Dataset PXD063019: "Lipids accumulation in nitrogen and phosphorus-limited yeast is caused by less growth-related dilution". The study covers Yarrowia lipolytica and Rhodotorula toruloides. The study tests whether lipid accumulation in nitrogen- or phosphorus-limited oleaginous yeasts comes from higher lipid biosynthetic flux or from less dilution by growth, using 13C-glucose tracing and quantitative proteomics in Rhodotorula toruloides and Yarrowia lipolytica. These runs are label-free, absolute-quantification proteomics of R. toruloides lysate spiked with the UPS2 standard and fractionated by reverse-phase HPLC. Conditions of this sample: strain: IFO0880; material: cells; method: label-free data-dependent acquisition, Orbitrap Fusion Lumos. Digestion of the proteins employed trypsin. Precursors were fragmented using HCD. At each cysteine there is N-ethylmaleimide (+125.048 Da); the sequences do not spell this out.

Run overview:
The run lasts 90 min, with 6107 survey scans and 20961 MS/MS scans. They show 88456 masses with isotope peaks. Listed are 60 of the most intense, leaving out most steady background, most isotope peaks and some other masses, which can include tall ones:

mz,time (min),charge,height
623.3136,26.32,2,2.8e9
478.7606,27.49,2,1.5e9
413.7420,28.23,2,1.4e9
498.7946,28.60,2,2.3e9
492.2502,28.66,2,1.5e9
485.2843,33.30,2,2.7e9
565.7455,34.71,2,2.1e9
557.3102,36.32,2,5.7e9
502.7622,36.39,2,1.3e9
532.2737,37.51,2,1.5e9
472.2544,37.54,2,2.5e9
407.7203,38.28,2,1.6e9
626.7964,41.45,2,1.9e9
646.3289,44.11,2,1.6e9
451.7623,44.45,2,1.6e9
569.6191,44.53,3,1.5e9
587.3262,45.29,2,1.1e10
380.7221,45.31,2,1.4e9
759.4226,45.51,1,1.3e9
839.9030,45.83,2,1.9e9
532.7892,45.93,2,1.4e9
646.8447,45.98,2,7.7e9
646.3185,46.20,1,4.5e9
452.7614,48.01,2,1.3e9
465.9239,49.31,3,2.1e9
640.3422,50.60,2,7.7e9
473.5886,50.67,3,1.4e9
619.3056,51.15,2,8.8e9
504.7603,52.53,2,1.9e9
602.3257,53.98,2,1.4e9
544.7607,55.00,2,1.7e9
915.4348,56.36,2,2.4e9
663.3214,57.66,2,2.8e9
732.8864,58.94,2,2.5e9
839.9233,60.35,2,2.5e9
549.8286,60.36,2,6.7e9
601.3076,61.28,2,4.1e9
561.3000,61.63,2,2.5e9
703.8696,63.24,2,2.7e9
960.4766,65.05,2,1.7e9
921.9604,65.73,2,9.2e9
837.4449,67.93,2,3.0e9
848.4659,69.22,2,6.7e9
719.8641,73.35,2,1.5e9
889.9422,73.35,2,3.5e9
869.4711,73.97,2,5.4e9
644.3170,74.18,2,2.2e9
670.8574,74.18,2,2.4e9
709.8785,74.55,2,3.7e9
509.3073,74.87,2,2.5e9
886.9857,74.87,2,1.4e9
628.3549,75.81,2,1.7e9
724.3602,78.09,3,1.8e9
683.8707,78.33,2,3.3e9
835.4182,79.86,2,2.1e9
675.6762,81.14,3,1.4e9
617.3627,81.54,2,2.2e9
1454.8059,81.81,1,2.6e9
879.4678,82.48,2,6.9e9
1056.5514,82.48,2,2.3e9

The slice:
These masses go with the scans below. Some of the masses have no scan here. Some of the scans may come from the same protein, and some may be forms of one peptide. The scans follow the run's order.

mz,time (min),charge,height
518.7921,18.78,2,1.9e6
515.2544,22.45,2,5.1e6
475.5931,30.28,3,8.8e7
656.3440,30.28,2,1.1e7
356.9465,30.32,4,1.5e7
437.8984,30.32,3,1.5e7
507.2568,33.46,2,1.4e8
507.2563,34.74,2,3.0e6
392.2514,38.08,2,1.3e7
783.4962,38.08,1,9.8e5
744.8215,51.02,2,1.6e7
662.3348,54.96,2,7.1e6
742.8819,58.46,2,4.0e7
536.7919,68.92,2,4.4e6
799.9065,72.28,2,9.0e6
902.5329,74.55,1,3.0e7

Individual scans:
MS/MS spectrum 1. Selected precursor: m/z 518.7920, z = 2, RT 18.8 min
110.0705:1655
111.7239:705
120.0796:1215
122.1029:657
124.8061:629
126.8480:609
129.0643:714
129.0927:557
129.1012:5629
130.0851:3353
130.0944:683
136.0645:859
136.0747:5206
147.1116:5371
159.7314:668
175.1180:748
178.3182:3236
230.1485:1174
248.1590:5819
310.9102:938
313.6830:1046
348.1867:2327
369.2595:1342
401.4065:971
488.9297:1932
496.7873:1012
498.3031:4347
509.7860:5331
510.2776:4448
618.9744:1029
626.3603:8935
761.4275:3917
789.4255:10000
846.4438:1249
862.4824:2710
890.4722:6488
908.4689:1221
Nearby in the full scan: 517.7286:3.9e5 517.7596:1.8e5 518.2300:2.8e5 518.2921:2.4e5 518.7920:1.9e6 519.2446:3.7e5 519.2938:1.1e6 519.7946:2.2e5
Possible sequences:
1. RVIEQYTK, probability 75%
2. something unlisted, probability 25%
Source protein: Replication factor C subunit 3 (Rt10032_c18g5967, A0A511KNJ7), if the peptide is right
Annotation: 147.1116 = y1, 248.1590 = y2, 369.2595 = b3, 498.3031 = b4, 626.3603 = b5, 313.6830 = b5(2+), 789.4255 = b6, 890.4722 = b7, 129.1012 = y1-H2O, 130.0851 = y1-NH3, 230.1485 = y2-H2O, 761.4275 = a6, 509.7860 = p-H2O(2+), 510.2776 = p-NH3(2+), 136.0747 = imm(Y)

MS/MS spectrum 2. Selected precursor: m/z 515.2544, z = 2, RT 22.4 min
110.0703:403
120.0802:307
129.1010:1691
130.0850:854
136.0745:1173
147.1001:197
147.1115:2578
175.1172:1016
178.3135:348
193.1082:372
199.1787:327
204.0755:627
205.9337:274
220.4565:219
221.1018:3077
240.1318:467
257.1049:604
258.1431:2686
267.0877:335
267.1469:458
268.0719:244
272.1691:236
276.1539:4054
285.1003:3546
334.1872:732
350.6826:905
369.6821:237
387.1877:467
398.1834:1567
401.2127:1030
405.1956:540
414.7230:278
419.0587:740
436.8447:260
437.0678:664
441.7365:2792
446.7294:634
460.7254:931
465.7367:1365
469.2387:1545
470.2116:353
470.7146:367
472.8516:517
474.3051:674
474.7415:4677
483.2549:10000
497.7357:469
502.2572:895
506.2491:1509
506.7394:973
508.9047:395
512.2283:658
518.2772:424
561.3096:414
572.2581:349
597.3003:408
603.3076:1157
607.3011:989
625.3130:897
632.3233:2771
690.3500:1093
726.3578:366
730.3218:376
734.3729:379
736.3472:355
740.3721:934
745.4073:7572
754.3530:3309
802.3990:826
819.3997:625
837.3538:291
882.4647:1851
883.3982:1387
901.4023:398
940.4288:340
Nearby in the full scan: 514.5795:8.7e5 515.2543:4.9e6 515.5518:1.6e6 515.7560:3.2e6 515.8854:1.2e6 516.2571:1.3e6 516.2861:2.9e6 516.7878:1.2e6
Possible sequences:
1. M[Oxidation]HLNLEEK, probability 99%
Source protein: Acetyl-CoA hydrolase (AAT19DRAFT_13797, A0A2T0A9S8)
Annotation: 147.1115 = y1, 276.1539 = y2, 405.1956 = y3, 518.2772 = y4, 632.3233 = y5, 745.4073 = y6, 882.4647 = y7, 441.7365 = y7(2+), 285.1003 = b2, 398.1834 = b3, 512.2283 = b4, 625.3130 = b5, 754.3530 = b6, 883.3982 = b7, 129.1010 = y1-H2O, 130.0850 = y1-NH3, 258.1431 = y2-H2O, 387.1877 = y3-H2O, 221.1018 = b2-CH4SO, 267.0877 = b2-H2O, 334.1872 = b3-CH4SO, 561.3096 = b5-CH4SO, 607.3011 = b5-H2O, 690.3500 = b6-CH4SO, 736.3472 = b6-H2O, 819.3997 = b7-CH4SO, 257.1049 = a2, 726.3578 = a6, 483.2549 = p-CH4SO(2+), 506.2491 = p-H2O(2+), 506.7394 = p-NH3(2+), 110.0703 = imm(H)

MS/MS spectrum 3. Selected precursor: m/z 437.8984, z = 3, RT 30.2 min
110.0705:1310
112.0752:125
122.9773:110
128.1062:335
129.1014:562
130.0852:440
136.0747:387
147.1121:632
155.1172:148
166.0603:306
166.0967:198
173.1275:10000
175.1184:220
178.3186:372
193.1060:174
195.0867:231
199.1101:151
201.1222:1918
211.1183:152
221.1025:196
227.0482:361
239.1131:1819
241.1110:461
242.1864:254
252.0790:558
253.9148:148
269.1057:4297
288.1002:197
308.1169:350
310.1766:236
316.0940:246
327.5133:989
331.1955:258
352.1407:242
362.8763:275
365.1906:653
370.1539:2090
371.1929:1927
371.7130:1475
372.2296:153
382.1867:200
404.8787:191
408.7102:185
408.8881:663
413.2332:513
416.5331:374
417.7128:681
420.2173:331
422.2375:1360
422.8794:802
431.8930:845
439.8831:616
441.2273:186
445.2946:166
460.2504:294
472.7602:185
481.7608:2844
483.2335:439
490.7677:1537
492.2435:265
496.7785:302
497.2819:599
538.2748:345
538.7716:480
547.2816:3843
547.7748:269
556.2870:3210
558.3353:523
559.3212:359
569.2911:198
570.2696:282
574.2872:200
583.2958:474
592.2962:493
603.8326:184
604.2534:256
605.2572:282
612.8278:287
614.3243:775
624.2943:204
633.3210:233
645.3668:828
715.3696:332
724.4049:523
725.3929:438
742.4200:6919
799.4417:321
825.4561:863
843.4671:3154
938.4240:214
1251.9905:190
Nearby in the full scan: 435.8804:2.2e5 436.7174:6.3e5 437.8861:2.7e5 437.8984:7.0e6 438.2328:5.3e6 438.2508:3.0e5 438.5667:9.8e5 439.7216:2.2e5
Possible sequences:
1. SIMHTPSARPSK, probability 99%
Source protein: Acetyl-CoA hydrolase (AAT19DRAFT_13797, A0A2T0A9S8)
Annotation: 147.1121 = y1, 331.1955 = y3, 558.3353 = y5, 645.3668 = y6, 742.4200 = y7, 371.7130 = y7(2+), 843.4671 = y8, 422.2375 = y8(2+), 490.7677 = y9(2+), 327.5133 = y9(3+), 556.2870 = y10(2+), 371.1929 = y10(3+), 612.8278 = y11(2+), 408.8881 = y11(3+), 201.1222 = b2, 570.2696 = b5, 583.2958 = b11(2+), 129.1014 = y1-H2O, 130.0852 = y1-NH3, 724.4049 = y7-H2O, 725.3929 = y7-NH3, 825.4561 = y8-H2O, 413.2332 = y8-H2O(2+), 481.7608 = y9-H2O(2+), 547.2816 = y10-H2O(2+), 547.7748 = y10-NH3(2+), 574.2872 = b11-H2O(2+), 173.1275 = a2, 431.8930 = p-H2O(3+), 211.1183 = int(HT-CO), 221.1025 = int(HT-H2O), 239.1131 = int(HT), 241.1110 = int(MH-CO), 269.1057 = int(MH), 352.1407 = int(MHT-H2O), 370.1539 = int(MHT), 110.0705 = imm(H)

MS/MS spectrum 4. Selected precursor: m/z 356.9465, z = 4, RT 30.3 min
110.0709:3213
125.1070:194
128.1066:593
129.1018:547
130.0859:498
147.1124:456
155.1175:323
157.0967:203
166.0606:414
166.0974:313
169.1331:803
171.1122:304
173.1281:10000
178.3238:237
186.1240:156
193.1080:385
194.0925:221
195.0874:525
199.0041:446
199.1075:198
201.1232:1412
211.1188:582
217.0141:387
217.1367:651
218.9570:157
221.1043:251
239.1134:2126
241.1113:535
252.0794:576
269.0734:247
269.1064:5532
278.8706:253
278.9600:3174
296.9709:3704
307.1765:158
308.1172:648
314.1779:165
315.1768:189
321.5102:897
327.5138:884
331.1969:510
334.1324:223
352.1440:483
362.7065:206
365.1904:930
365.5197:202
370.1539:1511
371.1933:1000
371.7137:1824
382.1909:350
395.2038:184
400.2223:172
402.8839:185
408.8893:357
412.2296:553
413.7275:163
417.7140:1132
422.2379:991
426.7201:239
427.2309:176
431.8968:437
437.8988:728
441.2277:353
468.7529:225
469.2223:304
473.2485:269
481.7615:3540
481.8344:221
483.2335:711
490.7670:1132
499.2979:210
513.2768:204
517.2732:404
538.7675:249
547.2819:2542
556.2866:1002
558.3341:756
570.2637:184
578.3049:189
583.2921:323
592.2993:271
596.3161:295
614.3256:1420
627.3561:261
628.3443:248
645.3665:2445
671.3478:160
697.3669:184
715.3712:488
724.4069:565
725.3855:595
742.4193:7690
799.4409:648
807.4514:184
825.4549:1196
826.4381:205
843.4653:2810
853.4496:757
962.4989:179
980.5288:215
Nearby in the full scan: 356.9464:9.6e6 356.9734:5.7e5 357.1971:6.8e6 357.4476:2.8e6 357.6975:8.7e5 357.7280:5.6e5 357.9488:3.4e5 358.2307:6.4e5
Compared with scan 3, the neutral mass is about 113.08 Da heavier. The two peak together, so the shorter may have broken off the longer in the ion source. Recurring here: scan 3's y7(2+), y8, y8(2+), y9(2+), y9(3+), y10(2+), y10(3+) and y11(3+).
Possible sequences:
1. LSIMHTPSARPSK, probability 99%
Source protein: Acetyl-CoA hydrolase (AAT19DRAFT_13797, A0A2T0A9S8)
Annotation: 147.1124 = y1, 331.1969 = y3, 558.3341 = y5, 645.3665 = y6, 742.4193 = y7, 371.7137 = y7(2+), 843.4653 = y8, 422.2379 = y8(2+), 980.5288 = y9, 490.7670 = y9(2+), 327.5138 = y9(3+), 556.2866 = y10(2+), 371.1933 = y10(3+), 408.8893 = y11(3+), 437.8988 = y12(3+), 201.1232 = b2, 596.3161 = b11(2+), 129.1018 = y1-H2O, 130.0859 = y1-NH3, 157.0967 = y3-H2O(2+), 627.3561 = y6-H2O, 628.3443 = y6-NH3, 314.1779 = y6-H2O(2+), 724.4069 = y7-H2O, 362.7065 = y7-H2O(2+), 825.4549 = y8-H2O, 826.4381 = y8-NH3, 413.7275 = y8-NH3(2+), 481.7615 = y9-H2O(2+), 547.2819 = y10-H2O(2+), 173.1281 = a2, 171.1122 = int(TP-CO), 199.1075 = int(TP), 211.1188 = int(HT-CO), 221.1043 = int(HT-H2O), 239.1134 = int(HT), 241.1113 = int(MH-CO), 269.1064 = int(MH), 315.1768 = int(SAR), 352.1440 = int(MHT-H2O), 370.1539 = int(MHT), 382.1909 = int(IMH), 412.2296 = int(PSAR), 469.2223 = int(SIMH), 110.0709 = imm(H)

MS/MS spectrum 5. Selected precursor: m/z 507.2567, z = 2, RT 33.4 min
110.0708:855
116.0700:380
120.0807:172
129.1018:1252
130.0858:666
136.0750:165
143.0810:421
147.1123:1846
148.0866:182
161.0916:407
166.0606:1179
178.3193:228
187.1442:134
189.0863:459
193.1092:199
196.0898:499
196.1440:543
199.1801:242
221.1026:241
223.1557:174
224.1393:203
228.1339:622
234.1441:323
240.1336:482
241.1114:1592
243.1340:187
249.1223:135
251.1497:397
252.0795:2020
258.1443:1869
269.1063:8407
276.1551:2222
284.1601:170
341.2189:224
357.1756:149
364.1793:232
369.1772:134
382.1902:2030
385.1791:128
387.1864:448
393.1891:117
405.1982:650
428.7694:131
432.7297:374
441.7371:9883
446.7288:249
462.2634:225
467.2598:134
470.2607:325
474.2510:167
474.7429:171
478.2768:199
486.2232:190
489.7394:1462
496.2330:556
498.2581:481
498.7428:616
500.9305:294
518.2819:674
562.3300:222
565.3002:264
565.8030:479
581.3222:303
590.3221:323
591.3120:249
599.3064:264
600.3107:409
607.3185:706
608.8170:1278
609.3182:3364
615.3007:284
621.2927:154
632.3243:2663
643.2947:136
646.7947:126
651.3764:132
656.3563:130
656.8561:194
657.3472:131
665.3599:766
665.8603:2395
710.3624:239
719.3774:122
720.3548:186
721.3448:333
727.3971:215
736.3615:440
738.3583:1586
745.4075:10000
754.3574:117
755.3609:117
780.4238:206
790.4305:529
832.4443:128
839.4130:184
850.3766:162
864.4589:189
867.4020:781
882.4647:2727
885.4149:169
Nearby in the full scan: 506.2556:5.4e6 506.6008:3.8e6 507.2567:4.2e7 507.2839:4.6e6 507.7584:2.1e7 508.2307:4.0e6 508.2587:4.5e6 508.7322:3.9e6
Against scan 2, this peptide measures about 16.00 Da lighter. Recurring here: that scan's y1, y2, y3, y4, y5, y6, y7 and y7(2+). Moved by the same mass: scan 2's b2 to 269.1063, b3 to 382.1902, b4 to 496.2330, b5 to 609.3182, b6 to 738.3583.
Possible sequences:
1. MHLNLEEK, probability 99%
Source protein: Acetyl-CoA hydrolase (AAT19DRAFT_13797, A0A2T0A9S8)
Annotation: 147.1123 = y1, 276.1551 = y2, 405.1982 = y3, 518.2819 = y4, 632.3243 = y5, 745.4075 = y6, 882.4647 = y7, 441.7371 = y7(2+), 269.1063 = b2, 382.1902 = b3, 496.2330 = b4, 609.3182 = b5, 738.3583 = b6, 867.4020 = b7, 129.1018 = y1-H2O, 130.0858 = y1-NH3, 258.1443 = y2-H2O, 387.1864 = y3-H2O, 615.3007 = y5-NH3, 727.3971 = y6-H2O, 864.4589 = y7-H2O, 432.7297 = y7-H2O(2+), 364.1793 = b3-H2O, 591.3120 = b5-H2O, 720.3548 = b6-H2O, 850.3766 = b7-NH3, 241.1114 = a2, 581.3222 = a5, 710.3624 = a6, 839.4130 = a7, 498.7428 = p-NH3(2+), 223.1557 = int(HL-CO), 228.1339 = int(LN), 243.1340 = int(LE), 251.1497 = int(HL), 341.2189 = int(LNL), 357.1756 = int(NLE), 470.2607 = int(LNLE), 478.2768 = int(HLNL), 110.0708 = imm(H)

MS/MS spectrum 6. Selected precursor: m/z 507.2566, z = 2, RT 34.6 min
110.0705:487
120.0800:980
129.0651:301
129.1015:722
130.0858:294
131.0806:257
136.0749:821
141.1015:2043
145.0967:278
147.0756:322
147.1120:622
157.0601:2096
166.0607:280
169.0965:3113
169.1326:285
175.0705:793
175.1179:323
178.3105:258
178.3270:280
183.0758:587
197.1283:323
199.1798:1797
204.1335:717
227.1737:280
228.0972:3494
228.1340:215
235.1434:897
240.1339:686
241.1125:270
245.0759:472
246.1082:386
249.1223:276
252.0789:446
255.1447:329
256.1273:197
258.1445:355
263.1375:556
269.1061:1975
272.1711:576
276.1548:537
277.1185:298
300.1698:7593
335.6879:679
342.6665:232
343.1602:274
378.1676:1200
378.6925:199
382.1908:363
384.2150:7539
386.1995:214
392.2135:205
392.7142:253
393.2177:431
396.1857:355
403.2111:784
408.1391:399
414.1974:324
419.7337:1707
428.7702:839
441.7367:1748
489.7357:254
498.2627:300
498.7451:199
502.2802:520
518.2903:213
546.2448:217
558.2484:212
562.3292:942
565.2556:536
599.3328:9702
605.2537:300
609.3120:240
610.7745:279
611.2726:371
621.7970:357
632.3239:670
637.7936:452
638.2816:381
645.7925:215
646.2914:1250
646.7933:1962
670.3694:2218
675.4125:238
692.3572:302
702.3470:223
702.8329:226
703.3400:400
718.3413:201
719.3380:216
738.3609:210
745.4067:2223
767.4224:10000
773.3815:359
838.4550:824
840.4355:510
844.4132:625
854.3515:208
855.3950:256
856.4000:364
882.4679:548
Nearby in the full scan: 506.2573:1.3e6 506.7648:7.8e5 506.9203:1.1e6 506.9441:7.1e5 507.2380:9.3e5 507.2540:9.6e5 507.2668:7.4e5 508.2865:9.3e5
Same precursor as scan 5. The peaks in common include scan 5's b5, b6, y1, y2, y5, y6, y7 and y7(2+).
Possible sequences:
1. MHLNLEEK, probability 90%
Source protein: Acetyl-CoA hydrolase (AAT19DRAFT_13797, A0A2T0A9S8)
Annotation: 147.1120 = y1, 276.1548 = y2, 632.3239 = y5, 745.4067 = y6, 882.4679 = y7, 441.7367 = y7(2+), 269.1061 = b2, 382.1908 = b3, 609.3120 = b5, 738.3609 = b6, 129.1015 = y1-H2O, 130.0858 = y1-NH3, 258.1445 = y2-H2O, 241.1125 = a2, 498.7451 = p-NH3(2+), 110.0705 = imm(H)

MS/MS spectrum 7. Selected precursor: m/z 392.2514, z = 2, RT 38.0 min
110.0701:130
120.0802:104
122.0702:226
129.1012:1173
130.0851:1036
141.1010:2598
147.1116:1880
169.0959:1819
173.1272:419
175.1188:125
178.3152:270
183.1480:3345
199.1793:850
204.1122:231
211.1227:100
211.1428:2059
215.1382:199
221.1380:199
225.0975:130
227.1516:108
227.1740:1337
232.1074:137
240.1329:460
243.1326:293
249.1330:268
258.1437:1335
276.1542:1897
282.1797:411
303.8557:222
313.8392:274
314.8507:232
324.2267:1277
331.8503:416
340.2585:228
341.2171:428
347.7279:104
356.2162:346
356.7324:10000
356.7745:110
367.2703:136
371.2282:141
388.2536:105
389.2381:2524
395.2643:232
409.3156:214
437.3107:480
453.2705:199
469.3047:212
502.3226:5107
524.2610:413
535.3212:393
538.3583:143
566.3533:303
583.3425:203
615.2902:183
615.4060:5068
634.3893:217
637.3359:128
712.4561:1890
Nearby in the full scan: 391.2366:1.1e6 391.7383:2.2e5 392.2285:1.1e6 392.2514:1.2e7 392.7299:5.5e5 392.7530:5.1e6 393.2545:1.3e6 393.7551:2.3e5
Possible sequences:
1. APIIIEK, probability 95%
Source protein: Acetyl-CoA hydrolase (AAT19DRAFT_13797, A0A2T0A9S8)
Annotation: 147.1116 = y1, 276.1542 = y2, 389.2381 = y3, 502.3226 = y4, 615.4060 = y5, 712.4561 = y6, 356.7324 = y6(2+), 169.0959 = b2, 282.1797 = b3, 395.2643 = b4, 129.1012 = y1-H2O, 130.0851 = y1-NH3, 258.1437 = y2-H2O, 371.2282 = y3-H2O, 347.7279 = y6-H2O(2+), 141.1010 = a2, 367.2703 = a4, 183.1480 = int(PI-CO), 199.1793 = int(II-CO), 211.1428 = int(PI), 215.1382 = int(IE-CO), 227.1740 = int(II), 243.1326 = int(IE), 324.2267 = int(PII), 340.2585 = int(III), 356.2162 = int(IIE), 437.3107 = int(PIII), 566.3533 = int(PIIIE)

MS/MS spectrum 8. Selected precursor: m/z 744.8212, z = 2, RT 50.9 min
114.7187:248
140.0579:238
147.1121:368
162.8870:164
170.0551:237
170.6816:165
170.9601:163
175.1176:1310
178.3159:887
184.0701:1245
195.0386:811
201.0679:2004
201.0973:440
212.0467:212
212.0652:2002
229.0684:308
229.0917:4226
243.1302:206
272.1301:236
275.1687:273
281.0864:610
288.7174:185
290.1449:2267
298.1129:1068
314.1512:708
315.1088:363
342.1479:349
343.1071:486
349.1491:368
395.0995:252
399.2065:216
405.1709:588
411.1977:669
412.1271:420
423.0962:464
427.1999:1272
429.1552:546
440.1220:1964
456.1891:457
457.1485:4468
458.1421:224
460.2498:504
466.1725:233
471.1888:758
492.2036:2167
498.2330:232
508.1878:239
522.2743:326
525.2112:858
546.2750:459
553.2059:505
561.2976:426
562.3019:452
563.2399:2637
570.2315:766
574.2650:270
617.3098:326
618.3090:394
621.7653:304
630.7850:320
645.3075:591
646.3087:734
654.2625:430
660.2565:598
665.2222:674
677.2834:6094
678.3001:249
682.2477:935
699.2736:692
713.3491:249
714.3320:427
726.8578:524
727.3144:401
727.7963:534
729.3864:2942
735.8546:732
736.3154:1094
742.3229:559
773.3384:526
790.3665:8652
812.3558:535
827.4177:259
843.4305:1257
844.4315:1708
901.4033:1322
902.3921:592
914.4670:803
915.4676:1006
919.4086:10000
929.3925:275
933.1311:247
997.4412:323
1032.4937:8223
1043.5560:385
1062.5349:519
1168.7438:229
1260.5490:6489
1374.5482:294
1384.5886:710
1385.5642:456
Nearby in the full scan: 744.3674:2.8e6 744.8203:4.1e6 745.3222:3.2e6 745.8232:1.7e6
Possible sequences:
1. NNCLELNASDDR, probability 99%
Source protein: Replication factor C subunit 3 (Rt10032_c18g5967, A0A511KNJ7)
Annotation: 175.1176 = y1, 290.1449 = y2, 405.1709 = y3, 492.2036 = y4, 563.2399 = y5, 677.2834 = y6, 790.3665 = y7, 919.4086 = y8, 1032.4937 = y9, 1260.5490 = y10, 229.0917 = b2, 457.1485 = b3, 570.2315 = b4, 699.2736 = b5, 812.3558 = b6, 997.4412 = b8, 660.2565 = y6-NH3, 773.3384 = y7-NH3, 901.4033 = y8-H2O, 212.0652 = b2-NH3, 440.1220 = b3-NH3, 553.2059 = b4-NH3, 682.2477 = b5-NH3, 201.0973 = a2, 429.1552 = a3, 314.1512 = int(CL-CO), 315.1088 = int(NC-CO), 342.1479 = int(CL), 343.1071 = int(NC), 456.1891 = int(NCL), 471.1888 = int(CLE)

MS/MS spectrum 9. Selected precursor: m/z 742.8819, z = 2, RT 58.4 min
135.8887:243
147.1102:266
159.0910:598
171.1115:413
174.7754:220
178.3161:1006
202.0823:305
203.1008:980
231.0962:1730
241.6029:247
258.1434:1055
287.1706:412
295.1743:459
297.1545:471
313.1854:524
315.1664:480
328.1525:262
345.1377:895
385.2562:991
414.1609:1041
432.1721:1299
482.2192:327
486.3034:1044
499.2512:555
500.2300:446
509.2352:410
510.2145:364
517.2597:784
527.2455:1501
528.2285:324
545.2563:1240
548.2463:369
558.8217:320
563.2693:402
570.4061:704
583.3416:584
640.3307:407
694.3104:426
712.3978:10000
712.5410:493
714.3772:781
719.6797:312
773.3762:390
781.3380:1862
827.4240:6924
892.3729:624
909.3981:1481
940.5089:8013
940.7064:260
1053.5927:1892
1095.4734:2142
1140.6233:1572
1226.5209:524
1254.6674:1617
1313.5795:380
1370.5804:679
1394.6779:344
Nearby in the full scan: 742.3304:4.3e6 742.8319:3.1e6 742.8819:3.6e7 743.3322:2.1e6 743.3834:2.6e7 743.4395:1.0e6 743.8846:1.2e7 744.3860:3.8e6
Possible sequences:
1. TENSLIDPETPLR, probability 99%
Source protein: PH domain-containing protein (AAT19DRAFT_10204, A0A2T0A013)
Annotation: 385.2562 = y3, 486.3034 = y4, 712.3978 = y6, 827.4240 = y7, 940.5089 = y8, 1053.5927 = y9, 1140.6233 = y10, 1254.6674 = y11, 231.0962 = b2, 345.1377 = b3, 432.1721 = b4, 545.2563 = b5, 414.1609 = b4-H2O, 527.2455 = b5-H2O, 528.2285 = b5-NH3, 640.3307 = b6-H2O, 203.1008 = a2, 517.2597 = a5, 202.0823 = int(NS), 297.1545 = int(NSL-H2O), 315.1664 = int(NSL), 328.1525 = int(PET)
Likely co-fragmented peptide: IGSMWQSMTDAEK/2 at m/z 742.33, with 171.1115 = b2, 258.1434 = b3, 563.2693 = y5, 694.3104 = y6, 781.3380 = y7, 909.3981 = y8, 1095.4734 = y9, 1226.5209 = y10

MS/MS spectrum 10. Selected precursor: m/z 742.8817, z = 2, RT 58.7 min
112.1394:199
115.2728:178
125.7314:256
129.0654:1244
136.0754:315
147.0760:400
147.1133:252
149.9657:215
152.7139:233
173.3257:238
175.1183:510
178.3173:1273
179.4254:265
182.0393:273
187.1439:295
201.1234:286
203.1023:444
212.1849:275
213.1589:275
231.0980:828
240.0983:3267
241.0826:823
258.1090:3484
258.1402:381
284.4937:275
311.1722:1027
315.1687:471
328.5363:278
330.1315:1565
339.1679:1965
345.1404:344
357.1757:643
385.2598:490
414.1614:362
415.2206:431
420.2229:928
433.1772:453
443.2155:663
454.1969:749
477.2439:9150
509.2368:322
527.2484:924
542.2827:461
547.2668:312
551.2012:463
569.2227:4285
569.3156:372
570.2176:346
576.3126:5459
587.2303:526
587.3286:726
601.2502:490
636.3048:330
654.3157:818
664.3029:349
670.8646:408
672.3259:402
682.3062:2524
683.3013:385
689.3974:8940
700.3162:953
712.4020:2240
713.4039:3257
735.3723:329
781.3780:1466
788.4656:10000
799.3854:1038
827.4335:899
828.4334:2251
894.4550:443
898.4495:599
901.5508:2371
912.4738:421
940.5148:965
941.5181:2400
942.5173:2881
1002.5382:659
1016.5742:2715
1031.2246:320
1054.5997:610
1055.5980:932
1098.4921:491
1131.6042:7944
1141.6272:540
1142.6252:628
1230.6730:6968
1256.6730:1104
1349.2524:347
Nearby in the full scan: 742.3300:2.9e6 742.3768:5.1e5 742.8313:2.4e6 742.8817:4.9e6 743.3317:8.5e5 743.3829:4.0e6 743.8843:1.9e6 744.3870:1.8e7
The same precursor as scan 9 and at about the same time. The peaks in common include scan 9's b2, b3, y3, y6, y7 and y8.
Possible sequences:
1. TENSLIDPETPLR, probability 90%
Source protein: PH domain-containing protein (AAT19DRAFT_10204, A0A2T0A013)
Annotation: 175.1183 = y1, 385.2598 = y3, 712.4020 = y6, 827.4335 = y7, 940.5148 = y8, 231.0980 = b2, 345.1404 = b3, 414.1614 = b4-H2O, 527.2484 = b5-H2O, 203.1023 = a2

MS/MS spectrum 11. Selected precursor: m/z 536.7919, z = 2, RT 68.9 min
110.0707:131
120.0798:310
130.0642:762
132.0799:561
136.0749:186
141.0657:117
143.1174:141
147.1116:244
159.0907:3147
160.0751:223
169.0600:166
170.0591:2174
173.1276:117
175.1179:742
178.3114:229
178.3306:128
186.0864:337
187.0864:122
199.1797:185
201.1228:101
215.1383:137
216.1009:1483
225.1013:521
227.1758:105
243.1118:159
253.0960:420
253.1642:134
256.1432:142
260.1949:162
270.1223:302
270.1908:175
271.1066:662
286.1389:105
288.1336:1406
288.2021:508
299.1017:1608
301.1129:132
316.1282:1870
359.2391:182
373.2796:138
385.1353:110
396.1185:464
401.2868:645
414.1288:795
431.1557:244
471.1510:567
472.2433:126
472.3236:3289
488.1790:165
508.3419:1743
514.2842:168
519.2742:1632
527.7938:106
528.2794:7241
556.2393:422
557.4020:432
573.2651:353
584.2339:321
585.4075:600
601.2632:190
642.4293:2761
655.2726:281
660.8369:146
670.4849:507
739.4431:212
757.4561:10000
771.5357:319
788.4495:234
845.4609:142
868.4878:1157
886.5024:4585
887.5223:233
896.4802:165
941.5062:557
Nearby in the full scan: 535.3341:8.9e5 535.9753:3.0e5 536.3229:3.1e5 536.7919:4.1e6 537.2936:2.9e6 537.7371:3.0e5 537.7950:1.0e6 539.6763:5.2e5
Possible sequences:
1. WEDGIALLR, probability 99%
Source protein: CNH domain-containing protein (AAT19DRAFT_16176, A0A2T0A5Y1)
Annotation: 175.1179 = y1, 288.2021 = y2, 401.2868 = y3, 472.3236 = y4, 585.4075 = y5, 642.4293 = y6, 757.4561 = y7, 886.5024 = y8, 316.1282 = b2, 431.1557 = b3, 488.1790 = b4, 601.2632 = b5, 270.1908 = y2-H2O, 739.4431 = y7-H2O, 868.4878 = y8-H2O, 288.1336 = a2, 573.2651 = a5, 528.2794 = p-NH3(2+), 199.1797 = int(LL-CO), 227.1758 = int(LL), 286.1389 = int(DGI), 159.0907 = imm(W)

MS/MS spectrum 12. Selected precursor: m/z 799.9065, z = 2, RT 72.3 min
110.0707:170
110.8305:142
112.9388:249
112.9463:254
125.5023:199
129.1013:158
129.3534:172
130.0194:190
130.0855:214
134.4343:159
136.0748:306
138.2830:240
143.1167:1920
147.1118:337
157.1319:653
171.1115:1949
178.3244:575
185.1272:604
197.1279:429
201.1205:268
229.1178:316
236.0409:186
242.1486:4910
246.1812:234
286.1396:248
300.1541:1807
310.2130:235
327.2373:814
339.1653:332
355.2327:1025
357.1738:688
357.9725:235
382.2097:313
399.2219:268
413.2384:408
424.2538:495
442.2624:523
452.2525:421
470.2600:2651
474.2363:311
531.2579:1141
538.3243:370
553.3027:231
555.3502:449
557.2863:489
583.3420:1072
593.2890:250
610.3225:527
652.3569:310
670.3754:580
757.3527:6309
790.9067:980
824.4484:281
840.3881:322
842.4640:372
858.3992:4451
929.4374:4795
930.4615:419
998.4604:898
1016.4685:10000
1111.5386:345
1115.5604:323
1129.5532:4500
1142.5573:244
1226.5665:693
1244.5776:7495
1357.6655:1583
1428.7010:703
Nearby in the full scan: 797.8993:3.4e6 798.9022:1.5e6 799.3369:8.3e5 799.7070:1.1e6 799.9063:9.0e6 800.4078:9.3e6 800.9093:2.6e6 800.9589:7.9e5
Possible sequences:
1. GIALDLSATPEGCVK, probability 99%
Source protein: WD40-repeat-containing domain protein (AAT19DRAFT_15766, A0A2T0A4U2)
Annotation: 147.1118 = y1, 246.1812 = y2, 474.2363 = y3, 531.2579 = y4, 757.3527 = y6, 858.3992 = y7, 929.4374 = y8, 1016.4685 = y9, 1129.5532 = y10, 1244.5776 = y11, 1357.6655 = y12, 1428.7010 = y13, 171.1115 = b2, 242.1486 = b3, 355.2327 = b4, 470.2600 = b5, 583.3420 = b6, 670.3754 = b7, 842.4640 = b9, 129.1013 = y1-H2O, 130.0855 = y1-NH3, 840.3881 = y7-H2O, 998.4604 = y9-H2O, 1111.5386 = y10-H2O, 1226.5665 = y11-H2O, 452.2525 = b5-H2O, 824.4484 = b9-H2O, 143.1167 = a2, 327.2373 = a4, 442.2624 = a5, 555.3502 = a6, 790.9067 = p-H2O(2+), 157.1319 = int(IA-CO), 185.1272 = int(IA), 229.1178 = int(LD), 300.1541 = int(ALD), 357.1738 = int(SATP), 413.2384 = int(IALD)

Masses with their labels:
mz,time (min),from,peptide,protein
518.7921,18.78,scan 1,RVIEQYTK (uncertain),"Replication factor C subunit 3 (A0A511KNJ7), if the peptide is right"
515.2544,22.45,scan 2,M[Oxidation]HLNLEEK,Acetyl-CoA hydrolase (A0A2T0A9S8)
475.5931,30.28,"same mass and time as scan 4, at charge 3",LSIMHTPSARPSK,Acetyl-CoA hydrolase (A0A2T0A9S8)
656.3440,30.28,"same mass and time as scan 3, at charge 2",SIMHTPSARPSK,Acetyl-CoA hydrolase (A0A2T0A9S8)
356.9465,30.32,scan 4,LSIMHTPSARPSK,Acetyl-CoA hydrolase (A0A2T0A9S8)
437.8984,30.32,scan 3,SIMHTPSARPSK,Acetyl-CoA hydrolase (A0A2T0A9S8)
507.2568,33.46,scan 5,MHLNLEEK,Acetyl-CoA hydrolase (A0A2T0A9S8)
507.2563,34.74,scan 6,MHLNLEEK,Acetyl-CoA hydrolase (A0A2T0A9S8)
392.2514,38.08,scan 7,APIIIEK,Acetyl-CoA hydrolase (A0A2T0A9S8)
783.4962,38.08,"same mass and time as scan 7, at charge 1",APIIIEK,Acetyl-CoA hydrolase (A0A2T0A9S8)
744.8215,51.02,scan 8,NNCLELNASDDR,Replication factor C subunit 3 (A0A511KNJ7)
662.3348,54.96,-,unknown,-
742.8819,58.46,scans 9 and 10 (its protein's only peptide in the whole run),TENSLIDPETPLR,PH domain-containing protein (A0A2T0A013) (rests on one peptide)
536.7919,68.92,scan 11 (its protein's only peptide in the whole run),WEDGIALLR,CNH domain-containing protein (A0A2T0A5Y1) (rests on one peptide)
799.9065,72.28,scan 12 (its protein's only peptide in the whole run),GIALDLSATPEGCVK,WD40-repeat-containing domain protein (A0A2T0A4U2) (rests on one peptide)
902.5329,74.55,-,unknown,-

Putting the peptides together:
- Scans 2, 3, 4, 5, 6 and 7: 4 peptides of Acetyl-CoA hydrolase (AAT19DRAFT_13797, A0A2T0A9S8). These scans cover residues 419-431, 475-481 and 520-527 of its 536 residues.